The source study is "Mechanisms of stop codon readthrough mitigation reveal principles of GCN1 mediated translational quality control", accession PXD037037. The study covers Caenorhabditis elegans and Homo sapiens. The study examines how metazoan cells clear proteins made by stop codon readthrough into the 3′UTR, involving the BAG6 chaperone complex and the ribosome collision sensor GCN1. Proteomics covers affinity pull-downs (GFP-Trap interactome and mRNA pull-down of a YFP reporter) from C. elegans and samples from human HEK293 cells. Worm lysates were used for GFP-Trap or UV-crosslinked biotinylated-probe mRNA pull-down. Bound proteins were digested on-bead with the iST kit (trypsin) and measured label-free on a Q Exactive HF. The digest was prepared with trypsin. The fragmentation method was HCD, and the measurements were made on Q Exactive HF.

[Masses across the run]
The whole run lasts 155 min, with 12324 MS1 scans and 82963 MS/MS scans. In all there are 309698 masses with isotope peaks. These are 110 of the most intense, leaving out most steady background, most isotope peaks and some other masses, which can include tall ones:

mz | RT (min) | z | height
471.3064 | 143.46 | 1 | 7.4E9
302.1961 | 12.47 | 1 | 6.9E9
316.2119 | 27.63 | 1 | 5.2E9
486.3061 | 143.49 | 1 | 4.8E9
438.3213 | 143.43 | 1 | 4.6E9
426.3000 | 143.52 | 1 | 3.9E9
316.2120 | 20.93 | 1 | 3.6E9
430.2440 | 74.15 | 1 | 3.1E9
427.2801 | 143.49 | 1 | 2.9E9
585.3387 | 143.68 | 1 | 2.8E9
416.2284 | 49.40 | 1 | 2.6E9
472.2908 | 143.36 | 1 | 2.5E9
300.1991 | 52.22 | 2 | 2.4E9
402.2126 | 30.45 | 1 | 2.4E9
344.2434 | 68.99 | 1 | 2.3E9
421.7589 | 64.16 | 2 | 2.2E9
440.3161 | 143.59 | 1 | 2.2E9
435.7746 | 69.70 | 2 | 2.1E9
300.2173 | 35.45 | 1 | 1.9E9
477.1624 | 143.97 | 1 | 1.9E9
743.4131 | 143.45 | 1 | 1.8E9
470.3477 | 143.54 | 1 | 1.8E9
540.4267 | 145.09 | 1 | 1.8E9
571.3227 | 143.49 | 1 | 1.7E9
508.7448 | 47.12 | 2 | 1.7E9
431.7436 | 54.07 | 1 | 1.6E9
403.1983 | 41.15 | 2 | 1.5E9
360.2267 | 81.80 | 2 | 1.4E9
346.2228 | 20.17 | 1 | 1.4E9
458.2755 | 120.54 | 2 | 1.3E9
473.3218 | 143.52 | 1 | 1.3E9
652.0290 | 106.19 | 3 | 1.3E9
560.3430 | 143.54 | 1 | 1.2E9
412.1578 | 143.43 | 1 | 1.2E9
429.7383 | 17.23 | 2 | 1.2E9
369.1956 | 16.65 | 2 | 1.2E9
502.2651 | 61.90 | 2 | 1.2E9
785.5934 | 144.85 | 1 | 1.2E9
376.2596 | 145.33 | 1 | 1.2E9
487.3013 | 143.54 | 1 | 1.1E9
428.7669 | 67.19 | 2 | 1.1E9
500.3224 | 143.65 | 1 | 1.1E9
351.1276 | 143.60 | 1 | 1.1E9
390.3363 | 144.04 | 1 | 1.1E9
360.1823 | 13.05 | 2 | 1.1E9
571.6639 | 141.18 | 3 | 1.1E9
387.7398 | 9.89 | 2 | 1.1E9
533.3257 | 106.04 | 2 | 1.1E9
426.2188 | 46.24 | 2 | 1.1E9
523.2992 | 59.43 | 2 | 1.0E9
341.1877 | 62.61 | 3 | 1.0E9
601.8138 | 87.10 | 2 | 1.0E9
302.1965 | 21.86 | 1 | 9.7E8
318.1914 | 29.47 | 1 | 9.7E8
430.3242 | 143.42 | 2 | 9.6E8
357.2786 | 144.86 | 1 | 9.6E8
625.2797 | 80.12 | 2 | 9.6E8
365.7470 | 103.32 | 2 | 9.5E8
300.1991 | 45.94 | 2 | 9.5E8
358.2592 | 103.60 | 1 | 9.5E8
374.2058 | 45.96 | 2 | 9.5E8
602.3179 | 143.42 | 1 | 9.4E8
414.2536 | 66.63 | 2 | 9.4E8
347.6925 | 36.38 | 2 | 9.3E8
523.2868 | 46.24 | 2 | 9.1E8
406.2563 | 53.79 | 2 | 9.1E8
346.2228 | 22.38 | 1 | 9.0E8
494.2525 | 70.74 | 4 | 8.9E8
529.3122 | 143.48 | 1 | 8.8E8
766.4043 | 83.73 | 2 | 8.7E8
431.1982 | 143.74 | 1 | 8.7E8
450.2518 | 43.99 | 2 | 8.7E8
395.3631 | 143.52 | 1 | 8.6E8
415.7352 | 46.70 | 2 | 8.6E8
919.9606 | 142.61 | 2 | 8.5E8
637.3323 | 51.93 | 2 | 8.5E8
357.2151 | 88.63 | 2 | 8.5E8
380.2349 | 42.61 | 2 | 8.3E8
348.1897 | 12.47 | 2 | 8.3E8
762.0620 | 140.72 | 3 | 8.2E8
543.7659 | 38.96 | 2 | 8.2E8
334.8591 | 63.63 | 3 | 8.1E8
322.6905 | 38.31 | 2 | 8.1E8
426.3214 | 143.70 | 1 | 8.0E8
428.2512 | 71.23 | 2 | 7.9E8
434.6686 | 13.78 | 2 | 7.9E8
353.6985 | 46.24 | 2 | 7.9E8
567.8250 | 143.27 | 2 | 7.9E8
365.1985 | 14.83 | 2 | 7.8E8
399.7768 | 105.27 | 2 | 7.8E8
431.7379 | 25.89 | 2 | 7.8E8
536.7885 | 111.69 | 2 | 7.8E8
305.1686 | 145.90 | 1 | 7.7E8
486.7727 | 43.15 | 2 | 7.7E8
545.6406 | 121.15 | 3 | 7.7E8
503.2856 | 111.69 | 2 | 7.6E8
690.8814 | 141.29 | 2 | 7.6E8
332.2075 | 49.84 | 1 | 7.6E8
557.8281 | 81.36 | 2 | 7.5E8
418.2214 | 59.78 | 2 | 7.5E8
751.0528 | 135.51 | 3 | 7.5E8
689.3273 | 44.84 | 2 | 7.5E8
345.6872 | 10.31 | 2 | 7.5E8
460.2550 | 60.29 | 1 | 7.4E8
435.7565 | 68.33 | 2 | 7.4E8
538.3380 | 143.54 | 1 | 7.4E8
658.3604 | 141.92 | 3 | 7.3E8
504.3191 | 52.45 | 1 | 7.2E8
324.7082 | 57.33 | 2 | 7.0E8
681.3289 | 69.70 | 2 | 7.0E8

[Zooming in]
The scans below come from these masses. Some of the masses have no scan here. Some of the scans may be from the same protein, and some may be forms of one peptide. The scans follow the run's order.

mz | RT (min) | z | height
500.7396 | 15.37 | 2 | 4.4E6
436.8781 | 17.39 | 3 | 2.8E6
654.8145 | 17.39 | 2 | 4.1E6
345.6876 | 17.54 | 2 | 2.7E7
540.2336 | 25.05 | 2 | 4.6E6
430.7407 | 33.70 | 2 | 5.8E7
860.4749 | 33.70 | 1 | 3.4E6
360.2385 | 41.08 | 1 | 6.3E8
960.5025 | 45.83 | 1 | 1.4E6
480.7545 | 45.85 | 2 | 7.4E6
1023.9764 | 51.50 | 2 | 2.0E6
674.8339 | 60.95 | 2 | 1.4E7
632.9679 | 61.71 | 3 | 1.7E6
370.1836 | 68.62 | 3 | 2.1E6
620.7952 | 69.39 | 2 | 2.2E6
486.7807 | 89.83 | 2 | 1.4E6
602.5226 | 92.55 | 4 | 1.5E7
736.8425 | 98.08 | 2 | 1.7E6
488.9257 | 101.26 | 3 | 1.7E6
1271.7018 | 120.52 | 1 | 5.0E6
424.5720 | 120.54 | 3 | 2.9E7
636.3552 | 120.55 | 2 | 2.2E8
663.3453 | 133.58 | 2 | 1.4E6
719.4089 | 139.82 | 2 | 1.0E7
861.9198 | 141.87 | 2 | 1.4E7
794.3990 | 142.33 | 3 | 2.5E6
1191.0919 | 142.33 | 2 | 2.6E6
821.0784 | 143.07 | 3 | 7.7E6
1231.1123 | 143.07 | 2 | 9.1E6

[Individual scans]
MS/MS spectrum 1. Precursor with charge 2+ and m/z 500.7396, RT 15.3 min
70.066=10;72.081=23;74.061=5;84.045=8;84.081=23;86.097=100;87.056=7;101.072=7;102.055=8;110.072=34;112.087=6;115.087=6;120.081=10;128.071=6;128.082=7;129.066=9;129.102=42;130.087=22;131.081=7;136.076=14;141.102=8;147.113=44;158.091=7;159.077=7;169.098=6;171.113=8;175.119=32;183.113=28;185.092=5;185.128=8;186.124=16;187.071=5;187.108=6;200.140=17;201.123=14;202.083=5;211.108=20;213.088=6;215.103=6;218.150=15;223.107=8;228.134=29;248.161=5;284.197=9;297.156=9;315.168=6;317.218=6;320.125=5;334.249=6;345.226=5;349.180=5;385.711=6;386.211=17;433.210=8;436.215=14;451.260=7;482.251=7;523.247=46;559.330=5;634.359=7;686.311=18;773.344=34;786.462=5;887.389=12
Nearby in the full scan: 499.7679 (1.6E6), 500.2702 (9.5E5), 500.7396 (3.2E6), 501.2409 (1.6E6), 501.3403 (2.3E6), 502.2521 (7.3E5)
Peak labels:
immonium L/I 86.097
y5 523.247
y7 773.344
y1 175.119
b2 228.134
b2-NH3 211.108
y6 686.311
a2 200.140
immonium Y 136.076
y4 436.215
y8 887.389
b3-H2O 297.156
immonium N 87.056
y1-NH3 158.091
immonium R-NH3 112.087
b3 315.168
int(NS) 202.083
y3 349.180
Candidates, best first:
1. LNSYSSSSR: almost certain
Protein: Zinc metalloproteinase nas-34 (hch-1, Q21059)

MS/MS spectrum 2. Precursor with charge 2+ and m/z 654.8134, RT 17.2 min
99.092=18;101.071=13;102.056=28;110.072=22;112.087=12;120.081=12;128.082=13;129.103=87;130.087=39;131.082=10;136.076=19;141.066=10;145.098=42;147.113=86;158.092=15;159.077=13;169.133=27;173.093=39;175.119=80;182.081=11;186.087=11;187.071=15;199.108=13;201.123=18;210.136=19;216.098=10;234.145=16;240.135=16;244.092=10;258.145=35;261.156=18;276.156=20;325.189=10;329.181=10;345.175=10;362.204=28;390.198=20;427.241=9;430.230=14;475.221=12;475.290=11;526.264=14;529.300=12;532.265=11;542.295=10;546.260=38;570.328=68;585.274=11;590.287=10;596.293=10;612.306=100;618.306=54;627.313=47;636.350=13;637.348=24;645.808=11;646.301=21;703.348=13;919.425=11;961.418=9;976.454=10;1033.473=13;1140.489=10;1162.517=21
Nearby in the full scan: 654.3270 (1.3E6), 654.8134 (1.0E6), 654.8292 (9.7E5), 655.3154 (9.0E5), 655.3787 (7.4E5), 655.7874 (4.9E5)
Peak labels:
y1-H2O 129.103
y1 147.113
y1-NH3 130.087
y2-H2O 258.145
immonium E 102.056
parent-NH3++ 646.301
b11 1162.517
y4 390.198
y2 276.156
b2-H2O 210.136
b6 703.348
b10 1033.473
immonium Q 101.071
immonium R-NH3 112.087
immonium F 120.081
parent-H2O++ 645.808
b8 919.425
b9 976.454
int(EGG) 244.092
b4 427.241
Candidates, best first:
1. RAAQFESEGGEK: almost certain
Protein: Histone deacetylase 1 (hda-1, O17695)

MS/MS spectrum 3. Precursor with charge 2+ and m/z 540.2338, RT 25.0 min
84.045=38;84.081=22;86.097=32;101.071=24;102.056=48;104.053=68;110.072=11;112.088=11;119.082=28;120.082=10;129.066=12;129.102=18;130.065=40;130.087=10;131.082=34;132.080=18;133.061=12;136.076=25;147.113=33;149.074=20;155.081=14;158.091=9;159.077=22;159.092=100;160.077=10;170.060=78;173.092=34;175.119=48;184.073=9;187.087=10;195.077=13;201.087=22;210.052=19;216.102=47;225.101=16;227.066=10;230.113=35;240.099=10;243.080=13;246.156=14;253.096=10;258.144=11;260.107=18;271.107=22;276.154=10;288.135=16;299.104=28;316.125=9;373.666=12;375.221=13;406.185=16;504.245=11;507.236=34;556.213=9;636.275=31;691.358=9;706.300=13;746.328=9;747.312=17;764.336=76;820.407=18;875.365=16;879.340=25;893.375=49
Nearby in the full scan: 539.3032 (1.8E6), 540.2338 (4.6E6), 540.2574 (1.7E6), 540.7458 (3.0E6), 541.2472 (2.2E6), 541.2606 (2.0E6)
Peak labels:
immonium W 159.092
y6 764.336
y7 893.375
y1 175.119
immonium E 102.056
immonium E-H2O 84.045
y4 507.236
y5 636.275
immonium Q 101.071
y6-NH3 747.312
a2 288.135
y3 406.185
y7-H2O 875.365
y2 246.156
y6-H2O++ 373.666
immonium R-NH3 112.088
b2 316.125
y6-H2O 746.328
y1-NH3 158.091
Candidates, best first:
1. WEQETC(cam)AR: almost certain
Protein: Zinc metalloproteinase nas-34 (hch-1, Q21059)

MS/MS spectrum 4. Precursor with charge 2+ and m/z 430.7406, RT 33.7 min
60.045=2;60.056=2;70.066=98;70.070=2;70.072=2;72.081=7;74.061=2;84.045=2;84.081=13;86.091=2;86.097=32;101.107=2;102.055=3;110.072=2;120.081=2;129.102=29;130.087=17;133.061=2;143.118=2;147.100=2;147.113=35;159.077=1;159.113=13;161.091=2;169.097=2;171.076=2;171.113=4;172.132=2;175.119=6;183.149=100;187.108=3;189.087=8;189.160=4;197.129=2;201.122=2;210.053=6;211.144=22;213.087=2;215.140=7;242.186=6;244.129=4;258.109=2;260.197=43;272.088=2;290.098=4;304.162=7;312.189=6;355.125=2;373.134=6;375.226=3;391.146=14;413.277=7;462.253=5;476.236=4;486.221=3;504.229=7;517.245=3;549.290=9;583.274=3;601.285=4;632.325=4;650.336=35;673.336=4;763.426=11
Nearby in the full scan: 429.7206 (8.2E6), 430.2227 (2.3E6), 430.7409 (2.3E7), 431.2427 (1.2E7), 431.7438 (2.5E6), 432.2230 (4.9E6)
Peak labels:
a2 183.149
immonium P 70.066
y2 260.197
y6 650.336
y1 147.113
immonium L/I 86.097
y1-H2O 129.102
b2 211.144
y1-NH3 130.087
int(TSSD) 391.146
immonium K-NH3 84.081
y7 763.426
y5 549.290
int(TS) 189.087
int(IT) 215.140
y2-H2O 242.186
b3 312.189
y4 462.253
int(SSD) 290.098
b6 601.285
y6-H2O 632.325
b6-H2O 583.274
y3 375.226
int(SSD-H2O) 272.088
immonium S 60.045
int(TS-H2O) 171.076
int(IT-H2O) 197.129
int(TS-CO) 161.091
immonium K 101.107
immonium T 74.061
Candidates, best first:
1. PITSSDLK: almost certain
Protein: Ribonuclease T2 protein rnst-2 (rnst-2, O61887)

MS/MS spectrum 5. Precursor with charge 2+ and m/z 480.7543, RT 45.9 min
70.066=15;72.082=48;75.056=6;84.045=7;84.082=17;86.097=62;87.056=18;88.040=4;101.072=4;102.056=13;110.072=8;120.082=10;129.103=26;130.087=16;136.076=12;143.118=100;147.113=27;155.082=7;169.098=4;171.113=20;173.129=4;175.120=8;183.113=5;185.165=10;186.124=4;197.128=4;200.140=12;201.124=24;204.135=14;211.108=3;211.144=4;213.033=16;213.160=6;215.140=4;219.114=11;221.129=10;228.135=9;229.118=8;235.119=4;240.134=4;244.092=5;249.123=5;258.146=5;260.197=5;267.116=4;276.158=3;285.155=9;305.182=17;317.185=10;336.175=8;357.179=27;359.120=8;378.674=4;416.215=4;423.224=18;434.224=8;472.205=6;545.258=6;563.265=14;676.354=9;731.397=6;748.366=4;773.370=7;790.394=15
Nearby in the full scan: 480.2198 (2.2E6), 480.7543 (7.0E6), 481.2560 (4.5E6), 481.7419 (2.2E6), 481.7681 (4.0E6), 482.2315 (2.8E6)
Peak labels:
a2 143.118
immonium L/I 86.097
y1 147.113
int(NLE) 357.179
y1-H2O 129.103
b2 171.113
immonium N 87.056
y3 305.182
immonium K-NH3 84.082
y1-NH3 130.087
y7 790.394
y2 204.135
y5 563.265
immonium E 102.056
int(IN-CO) 200.140
int(IN) 228.135
b3 285.155
y6 676.354
y4 434.224
y7-NH3 773.370
immonium E-H2O 84.045
y5-H2O 545.258
y4-H2O 416.215
y2-H2O 186.124
Candidates, best first:
1. GINLEETGK: almost certain
Protein: ATP synthase subunit alpha, mitochondrial (atp-1, Q9XXK1)

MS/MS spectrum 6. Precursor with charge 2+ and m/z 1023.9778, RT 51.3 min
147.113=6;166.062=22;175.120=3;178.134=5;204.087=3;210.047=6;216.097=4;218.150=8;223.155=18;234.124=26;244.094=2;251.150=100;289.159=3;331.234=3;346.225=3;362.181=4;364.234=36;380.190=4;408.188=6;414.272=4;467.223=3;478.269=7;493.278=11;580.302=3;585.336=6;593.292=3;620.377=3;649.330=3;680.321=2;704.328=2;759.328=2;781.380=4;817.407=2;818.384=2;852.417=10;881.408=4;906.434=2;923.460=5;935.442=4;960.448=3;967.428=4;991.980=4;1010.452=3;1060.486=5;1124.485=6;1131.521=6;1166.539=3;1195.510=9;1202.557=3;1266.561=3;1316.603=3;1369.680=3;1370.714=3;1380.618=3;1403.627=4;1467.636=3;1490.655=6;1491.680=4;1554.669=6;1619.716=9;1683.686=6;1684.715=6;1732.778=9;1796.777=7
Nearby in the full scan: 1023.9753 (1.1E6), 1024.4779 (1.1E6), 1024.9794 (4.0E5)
Peak labels:
b2 251.150
b3 364.234
a2 223.155
b4 493.278
b8 852.417
y16-CH4SO 1619.716
y11 1195.510
y2 218.150
y4 478.269
y17 1796.777
y11-CH4SO 1131.521
y1 147.113
y10 1124.485
y15 1554.669
y16 1683.686
b9 923.460
y10-CH4SO 1060.486
parent-CH4SO++ 991.980
int(NE-CO) 216.097
y18++ 967.428
y4-CH4SO 414.272
b7 781.380
int(HIE-H2O) 362.181
y8 881.408
int(HIE) 380.190
int(HIES) 467.223
y3 331.234
y13-CH4SO 1316.603
y9 1010.452
b11 1166.539
y14 1467.636
b6-H2O 649.330
b5 580.302
y12-CH4SO 1202.557
y13 1380.618
b3-H2O 346.225
y12 1266.561
y5 593.292
b9-NH3 906.434
y6 680.321
y8-CH4SO 817.407
int(NE) 244.094
Candidates, best first:
1. LHIESSNAANENSSDM(ox)LAK: almost certain
Protein: Histone deacetylase 1 (hda-1, O17695)

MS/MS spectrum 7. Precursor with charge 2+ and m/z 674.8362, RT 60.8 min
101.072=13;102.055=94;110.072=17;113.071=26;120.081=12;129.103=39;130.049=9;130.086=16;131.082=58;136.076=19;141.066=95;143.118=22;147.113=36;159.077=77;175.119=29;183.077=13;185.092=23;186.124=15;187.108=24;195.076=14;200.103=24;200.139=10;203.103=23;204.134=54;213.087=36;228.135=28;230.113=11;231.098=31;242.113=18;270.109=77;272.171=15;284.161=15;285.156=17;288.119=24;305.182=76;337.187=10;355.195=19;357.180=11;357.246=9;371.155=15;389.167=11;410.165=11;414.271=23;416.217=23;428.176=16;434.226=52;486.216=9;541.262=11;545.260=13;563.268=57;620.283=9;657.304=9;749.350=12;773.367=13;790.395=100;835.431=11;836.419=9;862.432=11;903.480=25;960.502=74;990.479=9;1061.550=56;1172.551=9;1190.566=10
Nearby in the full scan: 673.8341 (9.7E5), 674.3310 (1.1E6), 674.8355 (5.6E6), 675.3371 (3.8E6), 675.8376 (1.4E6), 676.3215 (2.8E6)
Compared with scan 5, the neutral mass is about 388.16 Da heavier. The peaks in common include that scan's y1, y2, y3, y4, y5 and y7.
Peak labels:
y7 790.395
b2-H2O 141.066
immonium E 102.055
b3-H2O 270.109
b2 159.077
y3 305.182
y9 960.502
a2 131.082
y5 563.268
y10 1061.550
y2 204.134
y4 434.226
y1-H2O 129.103
int(TE-H2O) 213.087
y1 147.113
int(TE) 231.098
int(IN) 228.135
y8 903.480
y2-NH3 187.108
b3 288.119
int(TE-CO) 203.103
y4-H2O 416.217
int(GIN) 285.156
y1-NH3 130.086
b5-H2O 428.176
b4-H2O 371.155
y2-H2O 186.124
y5-H2O 545.260
y7-NH3 773.367
b4 389.167
b6-H2O 541.262
int(NLE) 357.180
int(IN-CO) 200.139
Candidates, best first:
1. GTETGINLEETGK: almost certain
Protein: ATP synthase subunit alpha, mitochondrial (atp-1, Q9XXK1)

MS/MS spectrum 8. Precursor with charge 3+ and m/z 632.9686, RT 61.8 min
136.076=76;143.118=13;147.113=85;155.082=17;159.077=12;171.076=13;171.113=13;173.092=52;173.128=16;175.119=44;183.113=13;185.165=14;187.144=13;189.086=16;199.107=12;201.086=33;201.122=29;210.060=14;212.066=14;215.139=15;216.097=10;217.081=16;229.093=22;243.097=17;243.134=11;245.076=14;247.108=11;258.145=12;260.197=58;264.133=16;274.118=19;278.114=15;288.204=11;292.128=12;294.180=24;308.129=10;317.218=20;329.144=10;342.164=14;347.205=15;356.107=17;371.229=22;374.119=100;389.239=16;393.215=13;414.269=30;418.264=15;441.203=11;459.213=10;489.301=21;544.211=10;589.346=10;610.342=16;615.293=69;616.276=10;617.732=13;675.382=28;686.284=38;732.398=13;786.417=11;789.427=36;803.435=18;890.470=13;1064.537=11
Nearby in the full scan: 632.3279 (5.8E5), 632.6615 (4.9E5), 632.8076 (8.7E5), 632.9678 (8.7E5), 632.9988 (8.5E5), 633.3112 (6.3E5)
Peak labels:
immonium Y 136.076
y1 175.119
b6 686.284
y8 789.427
y6 675.382
int(GGN) 229.093
y3 347.205
y9 890.470
y7 732.398
y11 1064.537
b4 544.211
b5++ 308.129
int(TGG) 216.097
Candidates, best first:
1. HYDQAAFSSTGGNTIATR: almost certain
Protein: Zinc metalloproteinase nas-34 (hch-1, Q21059)

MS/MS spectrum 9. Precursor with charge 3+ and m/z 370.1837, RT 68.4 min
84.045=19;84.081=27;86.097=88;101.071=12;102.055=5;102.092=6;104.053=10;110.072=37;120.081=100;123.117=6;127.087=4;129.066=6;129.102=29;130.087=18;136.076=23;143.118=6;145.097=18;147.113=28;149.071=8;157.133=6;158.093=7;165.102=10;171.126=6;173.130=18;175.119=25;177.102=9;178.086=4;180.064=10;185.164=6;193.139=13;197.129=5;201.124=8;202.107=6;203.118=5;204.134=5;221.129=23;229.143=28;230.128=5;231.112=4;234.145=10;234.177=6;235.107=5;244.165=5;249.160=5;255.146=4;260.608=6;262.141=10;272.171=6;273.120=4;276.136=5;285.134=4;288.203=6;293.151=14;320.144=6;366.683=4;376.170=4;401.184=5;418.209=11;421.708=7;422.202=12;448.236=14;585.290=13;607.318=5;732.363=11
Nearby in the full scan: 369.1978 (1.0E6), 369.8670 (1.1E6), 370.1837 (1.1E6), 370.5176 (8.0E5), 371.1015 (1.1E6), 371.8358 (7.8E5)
Peak labels:
immonium F 120.081
immonium L/I 86.097
immonium H 110.072
y1 175.119
a2 221.129
immonium Q-NH3 84.045
y4++ 293.151
y3 448.236
y4 585.290
y6-NH3++ 422.202
immonium Q 101.071
y5 732.363
y1-NH3 158.093
y2 288.203
int(FQ) 276.136
y5++ 366.683
b2-H2O 231.112
int(FH) 285.134
Candidates, best first:
1. TFQFHC(cam)LR: almost certain
Protein: Ribonuclease T2 protein rnst-2 (rnst-2, O61887)

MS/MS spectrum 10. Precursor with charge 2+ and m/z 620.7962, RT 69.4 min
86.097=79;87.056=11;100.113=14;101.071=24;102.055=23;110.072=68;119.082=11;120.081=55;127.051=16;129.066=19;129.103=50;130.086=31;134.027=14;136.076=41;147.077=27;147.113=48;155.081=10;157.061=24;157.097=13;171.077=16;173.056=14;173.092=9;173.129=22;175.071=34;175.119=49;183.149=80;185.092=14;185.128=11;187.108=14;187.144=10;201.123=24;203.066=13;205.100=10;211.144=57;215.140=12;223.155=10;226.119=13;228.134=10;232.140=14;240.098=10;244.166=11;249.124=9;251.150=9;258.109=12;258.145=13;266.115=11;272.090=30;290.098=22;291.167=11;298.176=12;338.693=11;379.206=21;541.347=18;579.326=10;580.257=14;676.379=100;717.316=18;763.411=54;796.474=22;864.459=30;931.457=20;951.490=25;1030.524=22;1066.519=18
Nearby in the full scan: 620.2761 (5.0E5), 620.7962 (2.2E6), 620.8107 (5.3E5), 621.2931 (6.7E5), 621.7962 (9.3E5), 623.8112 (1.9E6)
Peak labels:
y6 676.379
immonium L/I 86.097
immonium F 120.081
y7 763.411
y1 175.119
b2 175.071
b3-H2O 272.090
y8 864.459
a2 147.077
y9 951.490
b2-H2O 157.061
b3 290.098
y3 379.206
y10 1066.519
y2 232.140
int(PSI) 298.176
y6++ 338.693
y5 579.326
Candidates, best first:
1. SSDSTSPSIFGR: almost certain
Protein: Ribonuclease T2 protein rnst-2 (rnst-2, O61887)

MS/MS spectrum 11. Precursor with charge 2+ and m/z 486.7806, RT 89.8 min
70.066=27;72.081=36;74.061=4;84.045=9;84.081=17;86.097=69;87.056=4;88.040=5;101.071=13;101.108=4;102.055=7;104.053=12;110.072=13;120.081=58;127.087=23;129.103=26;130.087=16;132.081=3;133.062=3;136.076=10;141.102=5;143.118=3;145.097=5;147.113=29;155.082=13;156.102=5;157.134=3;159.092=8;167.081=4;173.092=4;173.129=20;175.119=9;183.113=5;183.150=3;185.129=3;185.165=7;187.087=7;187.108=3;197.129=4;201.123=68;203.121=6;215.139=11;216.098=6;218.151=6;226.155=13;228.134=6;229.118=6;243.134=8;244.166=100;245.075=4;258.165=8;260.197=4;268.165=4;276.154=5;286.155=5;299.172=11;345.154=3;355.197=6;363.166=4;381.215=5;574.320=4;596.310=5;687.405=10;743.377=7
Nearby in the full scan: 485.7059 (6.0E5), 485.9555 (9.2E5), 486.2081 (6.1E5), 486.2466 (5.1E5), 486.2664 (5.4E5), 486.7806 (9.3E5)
Peak labels:
immonium L/I 86.097
immonium V 72.081
y1 147.113
y1-H2O 129.103
immonium K-NH3 84.081
y1-NH3 130.087
int(INA) 299.172
y6 687.405
immonium E-H2O 84.045
immonium W 159.092
immonium E 102.055
b2 286.155
y2 276.154
y5 574.320
immonium N 87.056
immonium K 101.108
Candidates, best first:
1. VWINAIEK: highly likely
Protein: Glutathione S-transferase P 10 (gst-10, Q9N4X8)

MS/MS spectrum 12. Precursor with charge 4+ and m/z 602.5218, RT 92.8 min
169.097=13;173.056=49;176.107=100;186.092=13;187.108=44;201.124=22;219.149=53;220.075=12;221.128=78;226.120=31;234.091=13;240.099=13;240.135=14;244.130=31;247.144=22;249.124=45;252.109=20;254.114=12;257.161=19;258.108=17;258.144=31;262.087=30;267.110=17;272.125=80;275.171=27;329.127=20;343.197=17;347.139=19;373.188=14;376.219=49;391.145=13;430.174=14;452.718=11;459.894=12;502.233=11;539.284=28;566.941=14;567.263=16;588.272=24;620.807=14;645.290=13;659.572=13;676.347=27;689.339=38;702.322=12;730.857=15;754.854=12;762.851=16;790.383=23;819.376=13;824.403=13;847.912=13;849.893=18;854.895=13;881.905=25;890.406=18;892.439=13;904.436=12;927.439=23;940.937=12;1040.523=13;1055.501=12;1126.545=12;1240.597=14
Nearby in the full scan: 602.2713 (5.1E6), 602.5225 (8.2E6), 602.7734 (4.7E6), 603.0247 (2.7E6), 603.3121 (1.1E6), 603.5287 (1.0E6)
Peak labels: no ion series assigned
Candidates, best first: unassigned

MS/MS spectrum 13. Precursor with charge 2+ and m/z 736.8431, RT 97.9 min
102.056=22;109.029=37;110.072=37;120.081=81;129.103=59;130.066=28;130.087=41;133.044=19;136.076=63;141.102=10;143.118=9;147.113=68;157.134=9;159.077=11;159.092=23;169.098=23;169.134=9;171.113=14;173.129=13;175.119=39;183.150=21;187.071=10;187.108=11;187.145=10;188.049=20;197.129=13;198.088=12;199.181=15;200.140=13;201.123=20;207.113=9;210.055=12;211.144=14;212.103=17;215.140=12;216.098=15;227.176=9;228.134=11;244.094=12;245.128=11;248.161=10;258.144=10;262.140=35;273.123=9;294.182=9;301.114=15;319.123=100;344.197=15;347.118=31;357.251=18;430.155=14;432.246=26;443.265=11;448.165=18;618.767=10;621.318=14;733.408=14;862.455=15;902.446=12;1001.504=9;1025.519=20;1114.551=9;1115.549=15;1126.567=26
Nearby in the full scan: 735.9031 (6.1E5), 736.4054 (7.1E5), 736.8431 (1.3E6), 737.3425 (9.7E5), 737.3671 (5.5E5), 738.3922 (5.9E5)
Peak labels:
a2 319.123
y1 147.113
immonium Y 136.076
y1-H2O 129.103
y1-NH3 130.087
y2 262.140
b2 347.118
y4 432.246
y10 1126.567
immonium W 159.092
immonium E 102.056
y9 1025.519
a1 133.044
b3 448.165
y8 862.455
y7 733.408
b3-H2O 430.155
Candidates, best first:
1. C(cam)WTYETSIAVDK: almost certain
Protein: Histone deacetylase 1 (hda-1, O17695)

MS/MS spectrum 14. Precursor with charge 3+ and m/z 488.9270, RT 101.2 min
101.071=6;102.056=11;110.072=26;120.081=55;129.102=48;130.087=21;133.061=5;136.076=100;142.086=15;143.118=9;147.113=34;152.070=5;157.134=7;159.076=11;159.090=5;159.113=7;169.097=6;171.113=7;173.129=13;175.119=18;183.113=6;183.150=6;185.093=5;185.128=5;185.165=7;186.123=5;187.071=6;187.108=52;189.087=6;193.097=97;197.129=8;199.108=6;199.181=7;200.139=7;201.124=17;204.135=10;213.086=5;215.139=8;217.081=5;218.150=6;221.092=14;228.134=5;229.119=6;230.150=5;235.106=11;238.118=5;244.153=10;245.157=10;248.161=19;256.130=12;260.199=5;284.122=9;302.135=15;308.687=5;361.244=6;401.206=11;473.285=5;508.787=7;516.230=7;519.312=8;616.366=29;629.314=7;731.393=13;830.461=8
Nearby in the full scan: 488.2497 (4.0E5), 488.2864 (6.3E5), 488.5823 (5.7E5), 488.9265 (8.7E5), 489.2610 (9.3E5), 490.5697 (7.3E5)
Peak labels:
immonium Y 136.076
a2 193.097
y1-H2O 129.102
y1 147.113
y6 616.366
y1-NH3 130.087
y2 248.161
int(LD-CO) 201.124
int(DK(cm)) 302.135
b2 221.092
y7 731.393
int(PSA) 256.130
int(SA) 159.076
int(DK(cm)V) 401.206
y5 519.312
y8 830.461
int(IT-H2O) 197.129
int(IT) 215.139
y9++ 508.787
int(AI-CO) 157.134
int(DK(cm)VD) 516.230
int(LD) 229.119
y3 361.244
y2-H2O 230.150
int(AI) 185.128
int(PSA-H2O) 238.118
int(PS) 185.093
y6++ 308.687
int(DP) 213.086
Candidates, best first:
1. GYLDK(cm)VDPSAITK: more likely than not
Protein: ATP synthase subunit alpha, mitochondrial (atp-1, Q9XXK1), if the peptide is right

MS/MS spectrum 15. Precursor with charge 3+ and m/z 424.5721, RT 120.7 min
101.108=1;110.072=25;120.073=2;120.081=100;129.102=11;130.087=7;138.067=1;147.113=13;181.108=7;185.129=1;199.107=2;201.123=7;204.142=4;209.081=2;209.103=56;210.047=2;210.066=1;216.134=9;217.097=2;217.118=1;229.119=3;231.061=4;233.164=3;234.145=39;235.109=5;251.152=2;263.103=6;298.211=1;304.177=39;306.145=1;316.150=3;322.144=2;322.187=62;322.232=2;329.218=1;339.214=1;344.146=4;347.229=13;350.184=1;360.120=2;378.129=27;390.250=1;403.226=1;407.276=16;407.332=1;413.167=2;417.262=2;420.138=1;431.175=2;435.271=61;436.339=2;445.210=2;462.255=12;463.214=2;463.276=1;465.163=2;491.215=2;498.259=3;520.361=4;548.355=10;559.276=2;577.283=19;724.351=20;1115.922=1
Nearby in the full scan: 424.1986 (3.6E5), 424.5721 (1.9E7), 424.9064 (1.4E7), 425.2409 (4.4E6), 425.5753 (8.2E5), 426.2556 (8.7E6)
Peak labels:
immonium F 120.081
b3 322.187
b4 435.271
b2 209.103
y2 234.145
b3-H2O 304.177
int(FDD) 378.129
immonium H 110.072
y6 724.351
y5 577.283
a4 407.276
y1 147.113
y3 347.229
y4 462.255
y1-H2O 129.102
b5 548.355
y2-H2O 216.134
int(LS) 201.123
a2 181.108
y1-NH3 130.087
int(FD) 263.103
int(FD-CO) 235.109
int(DDL) 344.146
int(DD) 231.061
a5 520.361
int(DLS) 316.150
int(DL) 229.119
y5-H2O 559.276
int(IFDD) 491.215
b4-H2O 417.262
int(DDLS) 431.175
immonium K 101.108
int(ALI) 298.211
b6-H2O++ 339.214
int(AL) 185.129
y2-NH3 217.118
y3-H2O 329.218
Candidates, best first:
1. HALIIFDDLSK: almost certain
Protein: ATP synthase subunit alpha, mitochondrial (atp-1, Q9XXK1)

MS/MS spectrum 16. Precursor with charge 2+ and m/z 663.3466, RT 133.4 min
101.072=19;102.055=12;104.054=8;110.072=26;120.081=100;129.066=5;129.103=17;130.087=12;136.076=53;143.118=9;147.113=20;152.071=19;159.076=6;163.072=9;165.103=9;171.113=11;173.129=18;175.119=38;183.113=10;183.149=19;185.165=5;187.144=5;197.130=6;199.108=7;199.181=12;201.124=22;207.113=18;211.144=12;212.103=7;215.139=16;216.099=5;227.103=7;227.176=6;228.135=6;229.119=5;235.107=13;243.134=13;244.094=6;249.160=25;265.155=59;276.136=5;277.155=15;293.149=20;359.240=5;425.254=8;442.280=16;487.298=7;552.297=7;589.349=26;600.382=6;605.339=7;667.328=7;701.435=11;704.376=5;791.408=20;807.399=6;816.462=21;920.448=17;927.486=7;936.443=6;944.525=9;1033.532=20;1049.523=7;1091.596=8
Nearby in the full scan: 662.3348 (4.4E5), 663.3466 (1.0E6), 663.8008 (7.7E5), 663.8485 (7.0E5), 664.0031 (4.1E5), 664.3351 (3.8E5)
Peak labels:
immonium F 120.081
y1 175.119
y7 816.462
immonium Q 101.072
a2 207.113
b2 235.107
y6 701.435
y8 944.525
y9 1091.596
y8-NH3 927.486
y4 487.298
y5 600.382
y3 359.240
Candidates, best first:
1. FSFQDTIQAIR: almost certain
Protein: BTB domain-containing protein (inso-1, Q18776)

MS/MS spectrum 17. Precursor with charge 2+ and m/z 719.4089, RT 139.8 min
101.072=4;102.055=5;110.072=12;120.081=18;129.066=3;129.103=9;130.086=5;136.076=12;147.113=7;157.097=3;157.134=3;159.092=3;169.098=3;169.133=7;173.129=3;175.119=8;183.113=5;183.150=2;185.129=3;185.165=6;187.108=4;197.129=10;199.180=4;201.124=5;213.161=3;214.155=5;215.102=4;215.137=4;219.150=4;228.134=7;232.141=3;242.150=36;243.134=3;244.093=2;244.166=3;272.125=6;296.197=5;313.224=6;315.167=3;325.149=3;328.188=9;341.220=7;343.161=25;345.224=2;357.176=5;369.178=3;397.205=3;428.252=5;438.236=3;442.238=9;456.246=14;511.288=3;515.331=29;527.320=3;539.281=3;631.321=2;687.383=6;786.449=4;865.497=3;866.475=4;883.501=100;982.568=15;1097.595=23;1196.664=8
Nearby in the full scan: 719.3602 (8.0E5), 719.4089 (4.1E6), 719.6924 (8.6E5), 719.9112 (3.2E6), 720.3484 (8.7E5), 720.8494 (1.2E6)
Peak labels:
y9 883.501
b3 242.150
y5 515.331
int(GDGL) 343.161
y11 1097.595
y10 982.568
b5 456.246
int(VP) 197.129
int(IVD) 328.188
int(VG-CO) 129.103
y1 175.119
y12 1196.664
b4 341.220
int(VP-CO) 169.133
y7 687.383
a4 313.224
int(VGD) 272.125
int(IV-CO) 185.165
a5 428.252
int(VPV) 296.197
a3 214.155
a2 101.072
int(VD) 215.102
y9-NH3 866.475
int(VD-CO) 187.108
y8 786.449
int(PVGD) 369.178
y9-H2O 865.497
y2 232.141
b5-H2O 438.236
int(PVGDGL) 539.281
b2 129.066
int(IV) 213.161
int(AI) 185.129
int(AI-CO) 157.134
int(VG) 157.097
y3 345.224
Candidates, best first:
1. GAIVDVPVGDGLLGR: almost certain
Protein: ATP synthase subunit alpha, mitochondrial (atp-1, Q9XXK1)

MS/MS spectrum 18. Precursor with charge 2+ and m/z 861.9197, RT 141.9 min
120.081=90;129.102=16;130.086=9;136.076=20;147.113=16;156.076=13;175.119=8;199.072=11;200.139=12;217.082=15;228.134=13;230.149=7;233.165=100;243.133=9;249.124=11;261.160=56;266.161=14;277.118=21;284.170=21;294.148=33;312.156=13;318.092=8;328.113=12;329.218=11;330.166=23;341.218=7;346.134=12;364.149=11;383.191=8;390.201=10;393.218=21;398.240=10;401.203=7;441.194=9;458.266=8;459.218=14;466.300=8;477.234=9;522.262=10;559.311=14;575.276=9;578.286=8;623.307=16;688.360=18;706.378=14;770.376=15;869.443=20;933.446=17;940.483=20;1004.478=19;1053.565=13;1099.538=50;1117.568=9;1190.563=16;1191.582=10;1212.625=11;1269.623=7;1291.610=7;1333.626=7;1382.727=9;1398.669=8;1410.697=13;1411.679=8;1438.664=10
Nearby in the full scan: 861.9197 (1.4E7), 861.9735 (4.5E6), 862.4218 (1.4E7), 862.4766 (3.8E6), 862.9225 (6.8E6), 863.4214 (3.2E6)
Peak labels:
a2 233.165
immonium F 120.081
b2 261.160
y9-H2O 1099.538
y2 294.148
int(SEL) 330.166
y2-NH3 277.118
y3 393.218
y8-CH4SO 940.483
y7-CH4SO 869.443
immonium Y 136.076
y8 1004.478
y7 933.446
y1 147.113
y1-H2O 129.102
y5 623.307
y6 770.376
int(ES) 217.082
y6-CH4SO 706.378
b4-H2O 459.218
y5-CH4SO 559.311
y9-CH4SO 1053.565
int(SEL-H2O) 312.156
y3-CH4SO 329.218
int(ES-H2O) 199.072
int(FES) 364.149
int(FT) 249.124
y4 522.262
b3 390.201
y9 1117.568
b4 477.234
y1-NH3 130.086
int(EL) 243.133
b12-H2O 1411.679
y2-CH4SO 230.149
y11 1333.626
int(SELA) 401.203
Candidates, best first:
1. LFESELAYFTEVM(ox)K: almost certain
Protein: Ribonuclease T2 protein rnst-2 (rnst-2, O61887)

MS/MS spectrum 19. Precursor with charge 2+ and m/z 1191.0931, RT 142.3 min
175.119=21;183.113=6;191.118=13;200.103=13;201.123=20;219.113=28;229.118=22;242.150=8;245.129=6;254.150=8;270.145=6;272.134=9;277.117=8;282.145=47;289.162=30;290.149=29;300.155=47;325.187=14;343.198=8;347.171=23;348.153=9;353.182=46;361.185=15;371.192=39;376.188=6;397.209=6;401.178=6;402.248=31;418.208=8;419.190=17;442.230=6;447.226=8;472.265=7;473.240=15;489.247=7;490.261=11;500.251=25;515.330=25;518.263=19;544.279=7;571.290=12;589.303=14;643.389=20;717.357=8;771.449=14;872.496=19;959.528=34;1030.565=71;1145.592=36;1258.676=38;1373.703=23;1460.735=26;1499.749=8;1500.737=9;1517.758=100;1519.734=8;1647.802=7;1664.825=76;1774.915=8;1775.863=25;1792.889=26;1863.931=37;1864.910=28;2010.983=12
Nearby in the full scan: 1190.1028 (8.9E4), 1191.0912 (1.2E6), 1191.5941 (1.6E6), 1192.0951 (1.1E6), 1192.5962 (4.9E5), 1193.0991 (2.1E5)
Peak labels:
y14 1517.758
y15 1664.825
y9 1030.565
b3-H2O 282.145
b3 300.155
b4-H2O 353.182
b4 371.192
y11 1258.676
y17 1863.931
y10 1145.592
y8 959.528
y3 402.248
y2 289.162
int(AAF) 290.149
int(AF) 219.113
y13 1460.735
y16 1792.889
y16-NH3 1775.863
b5-H2O 500.251
y4 515.330
y12 1373.703
int(FAQ) 347.171
b2 229.118
y1 175.119
y5 643.389
a2 201.123
b5 518.263
y7 872.496
int(AAFA) 361.185
y6 771.449
b6 589.303
int(AF-CO) 191.118
int(AQ) 200.103
b6-H2O 571.290
y18 2010.983
y2-NH3 272.134
y14-NH3 1500.737
b7 717.357
int(AFAQ) 418.208
a4 343.198
int(QL) 242.150
y14-H2O 1499.749
y15-NH3 1647.802
Candidates, best first:
1. EVAAFAQFGSDLDASTQQLLNR: almost certain
Protein: ATP synthase subunit alpha, mitochondrial (atp-1, Q9XXK1)

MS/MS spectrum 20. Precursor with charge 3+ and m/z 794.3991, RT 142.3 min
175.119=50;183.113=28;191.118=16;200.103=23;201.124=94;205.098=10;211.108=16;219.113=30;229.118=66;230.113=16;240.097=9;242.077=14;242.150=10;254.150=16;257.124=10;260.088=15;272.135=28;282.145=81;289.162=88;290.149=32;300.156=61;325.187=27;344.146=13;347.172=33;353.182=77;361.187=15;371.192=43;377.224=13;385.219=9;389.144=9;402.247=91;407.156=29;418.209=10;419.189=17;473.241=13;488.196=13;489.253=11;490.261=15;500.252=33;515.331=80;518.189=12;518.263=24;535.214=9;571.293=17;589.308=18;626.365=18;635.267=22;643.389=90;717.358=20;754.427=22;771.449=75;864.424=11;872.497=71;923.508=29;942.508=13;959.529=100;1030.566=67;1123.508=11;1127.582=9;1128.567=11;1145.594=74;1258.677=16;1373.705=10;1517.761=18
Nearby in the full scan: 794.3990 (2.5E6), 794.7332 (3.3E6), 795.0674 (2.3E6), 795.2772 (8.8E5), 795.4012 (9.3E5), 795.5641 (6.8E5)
Same neutral mass as scan 19, at another charge and at about the same time. Shared peaks include scan 19's y6, y7, y8, y9, y10, y11, y12 and y14.
Peak labels:
y8 959.529
a2 201.124
y3 402.247
y5 643.389
y2 289.162
b3-H2O 282.145
y4 515.331
b4-H2O 353.182
y6 771.449
y10 1145.594
y7 872.497
y9 1030.566
b2 229.118
b3 300.156
y1 175.119
b4 371.192
int(FAQ) 347.172
b5-H2O 500.252
int(AAF) 290.149
int(AF) 219.113
int(FGSD) 407.156
y2-NH3 272.135
b5 518.263
int(AQ) 200.103
y6-NH3 754.427
b7 717.358
y14 1517.761
y5-NH3 626.365
b6-H2O 571.293
int(TQ) 230.113
y11 1258.677
int(AF-CO) 191.118
b2-H2O 211.108
int(AAFA) 361.187
int(GSD) 260.088
int(GSD-H2O) 242.077
int(DLD) 344.146
y8-NH3 942.508
y10-NH3 1128.567
b8 864.424
b11 1123.508
int(QQ) 257.124
int(FG) 205.098
int(QL) 242.150
int(AFAQ) 418.209
y12 1373.705
y3-NH3 385.219
y10-H2O 1127.582
Candidates, best first:
1. EVAAFAQFGSDLDASTQQLLNR: almost certain
Protein: ATP synthase subunit alpha, mitochondrial (atp-1, Q9XXK1)

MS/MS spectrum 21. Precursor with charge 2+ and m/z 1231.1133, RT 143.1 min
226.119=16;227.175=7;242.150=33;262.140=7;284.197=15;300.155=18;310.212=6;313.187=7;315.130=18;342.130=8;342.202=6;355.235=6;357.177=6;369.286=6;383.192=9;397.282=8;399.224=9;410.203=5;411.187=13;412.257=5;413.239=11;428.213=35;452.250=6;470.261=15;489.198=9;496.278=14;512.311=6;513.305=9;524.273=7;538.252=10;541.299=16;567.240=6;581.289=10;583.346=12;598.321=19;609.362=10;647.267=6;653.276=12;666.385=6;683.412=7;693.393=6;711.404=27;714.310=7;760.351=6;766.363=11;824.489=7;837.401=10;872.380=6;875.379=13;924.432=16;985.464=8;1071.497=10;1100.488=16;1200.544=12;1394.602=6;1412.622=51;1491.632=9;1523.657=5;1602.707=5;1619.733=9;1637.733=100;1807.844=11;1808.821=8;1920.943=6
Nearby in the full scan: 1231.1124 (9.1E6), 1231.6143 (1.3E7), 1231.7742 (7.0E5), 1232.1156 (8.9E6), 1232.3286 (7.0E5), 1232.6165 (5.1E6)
Peak labels:
y14 1637.733
y12 1412.622
b4 428.213
b2 242.150
b7 711.404
int(QAD) 315.130
int(ADI) 300.155
b5 541.299
y8 924.432
int(PQ) 226.119
int(ILG) 284.197
b4-NH3 411.187
y5 653.276
y10 1200.544
y6 766.363
int(ADIL) 413.239
y16 1807.844
y4 538.252
y7 837.401
y9 1071.497
a5 513.305
int(DILG) 399.224
int(PDEF) 489.198
y14-H2O 1619.733
int(PDE) 342.130
int(ILGI) 397.282
b5-NH3 524.273
b3 313.187
b8 824.489
int(IL) 227.175
y2 262.140
a7 683.412
int(PQPDEF) 714.310
int(PQPDE) 567.240
int(DIL) 342.202
int(PDEFSA) 647.267
b7-H2O 693.393
y12-H2O 1394.602
b4-H2O 410.203
y13-NH3 1523.657
Candidates, best first:
1. LQADILGIPQPDEFSALDFEDK: almost certain
Protein: Zinc metalloproteinase nas-34 (hch-1, Q21059)

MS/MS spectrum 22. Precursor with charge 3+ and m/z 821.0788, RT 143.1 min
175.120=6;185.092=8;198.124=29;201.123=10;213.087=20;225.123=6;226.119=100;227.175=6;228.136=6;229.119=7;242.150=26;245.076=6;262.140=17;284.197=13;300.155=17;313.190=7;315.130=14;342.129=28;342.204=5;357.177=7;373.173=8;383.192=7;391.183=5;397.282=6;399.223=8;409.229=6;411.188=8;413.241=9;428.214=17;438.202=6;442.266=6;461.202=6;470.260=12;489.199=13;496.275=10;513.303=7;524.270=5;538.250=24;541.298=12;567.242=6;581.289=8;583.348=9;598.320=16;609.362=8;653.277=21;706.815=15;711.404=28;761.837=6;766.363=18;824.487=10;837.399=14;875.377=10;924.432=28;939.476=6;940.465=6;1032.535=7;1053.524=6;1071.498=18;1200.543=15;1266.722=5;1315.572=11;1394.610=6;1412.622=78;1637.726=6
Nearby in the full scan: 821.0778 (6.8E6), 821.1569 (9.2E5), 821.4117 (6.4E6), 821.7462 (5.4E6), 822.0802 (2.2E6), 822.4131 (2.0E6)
The same neutral mass as scan 21, in a different charge state and at about the same time. Recurring here: that scan's y5, y6, y7, y8, y9, y10, y12 and y14.
Peak labels:
int(PQ) 226.119
y12 1412.622
int(PQ-CO) 198.124
y8 924.432
int(PDE) 342.129
b7 711.404
b2 242.150
y4 538.250
y5 653.277
int(PD) 213.087
y9 1071.498
y6 766.363
y2 262.140
b4 428.214
int(ADI) 300.155
y10 1200.543
y12++ 706.815
int(QAD) 315.130
y7 837.399
int(PDEF) 489.199
int(ILG) 284.197
b5 541.298
y11 1315.572
int(DI-CO) 201.123
b8 824.487
int(ADIL) 413.241
b4-NH3 411.188
int(PD-CO) 185.092
int(DILG) 399.223
y3-H2O 373.173
int(DI) 229.119
b3 313.190
a5 513.303
y14 1637.726
int(ILGI) 397.282
y12-H2O 1394.610
int(DE) 245.076
int(PQPDE) 567.242
int(IL) 227.175
b2-NH3 225.123
y13-H2O++ 761.837
y3 391.183
b5-NH3 524.270
int(DIL) 342.204
Candidates, best first:
1. LQADILGIPQPDEFSALDFEDK: almost certain
Protein: Zinc metalloproteinase nas-34 (hch-1, Q21059)

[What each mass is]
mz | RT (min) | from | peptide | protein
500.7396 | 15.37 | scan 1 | LNSYSSSSR | hch-1
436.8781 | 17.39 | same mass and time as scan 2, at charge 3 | RAAQFESEGGEK | hda-1
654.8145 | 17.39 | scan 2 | RAAQFESEGGEK | hda-1
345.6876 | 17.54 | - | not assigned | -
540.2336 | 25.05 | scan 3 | WEQETC(cam)AR | hch-1
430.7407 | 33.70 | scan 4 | PITSSDLK | rnst-2
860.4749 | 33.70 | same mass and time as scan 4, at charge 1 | PITSSDLK | rnst-2
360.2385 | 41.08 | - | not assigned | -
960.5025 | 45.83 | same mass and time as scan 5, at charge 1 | GINLEETGK | atp-1
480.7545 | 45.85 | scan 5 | GINLEETGK | atp-1
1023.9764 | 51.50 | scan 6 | LHIESSNAANENSSDM(ox)LAK | hda-1
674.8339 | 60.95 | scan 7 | GTETGINLEETGK | atp-1
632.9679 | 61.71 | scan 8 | HYDQAAFSSTGGNTIATR | hch-1
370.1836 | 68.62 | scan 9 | TFQFHC(cam)LR | rnst-2
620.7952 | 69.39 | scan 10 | SSDSTSPSIFGR | rnst-2
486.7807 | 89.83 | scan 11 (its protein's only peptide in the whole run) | VWINAIEK | gst-10 (rests on one peptide)
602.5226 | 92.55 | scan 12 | not assigned | -
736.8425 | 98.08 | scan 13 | C(cam)WTYETSIAVDK | hda-1
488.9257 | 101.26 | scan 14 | GYLDK(cm)VDPSAITK (uncertain) | atp-1, if the peptide is right
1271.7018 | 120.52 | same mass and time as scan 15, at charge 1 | HALIIFDDLSK | atp-1
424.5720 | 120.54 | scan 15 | HALIIFDDLSK | atp-1
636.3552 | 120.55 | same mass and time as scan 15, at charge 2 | HALIIFDDLSK | atp-1
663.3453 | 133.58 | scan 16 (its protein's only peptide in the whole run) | FSFQDTIQAIR | inso-1 (rests on one peptide)
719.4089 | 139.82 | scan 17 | GAIVDVPVGDGLLGR | atp-1
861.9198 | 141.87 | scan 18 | LFESELAYFTEVM(ox)K | rnst-2
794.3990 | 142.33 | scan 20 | EVAAFAQFGSDLDASTQQLLNR | atp-1
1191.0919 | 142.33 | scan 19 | EVAAFAQFGSDLDASTQQLLNR | atp-1
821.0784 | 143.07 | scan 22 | LQADILGIPQPDEFSALDFEDK | hch-1
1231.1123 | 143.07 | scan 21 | LQADILGIPQPDEFSALDFEDK | hch-1

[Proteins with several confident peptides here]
- Scans 1, 3, 8, 21 and 22: 4 peptides of Zinc metalloproteinase nas-34 (hch-1, Q21059). These scans cover residues 51-72, 160-167, 171-179 and 277-294 of its 605 residues.
- Scans 2, 6 and 13: 3 peptides of Histone deacetylase 1 (hda-1, O17695). These scans cover residues 315-326, 347-365 and 445-456 of its 461 residues.
- Scans 4, 9, 10 and 18: 4 peptides of Ribonuclease T2 protein rnst-2 (rnst-2, O61887). These scans cover residues 127-140, 160-167, 178-185 and 258-269 of its 279 residues.
- Scans 5, 7, 15, 17, 19 and 20: 5 peptides of ATP synthase subunit alpha, mitochondrial (atp-1, Q9XXK1). These scans cover residues 46-58, 120-134, 291-301 and 427-448 of its 538 residues. Scan 14 may belong here too.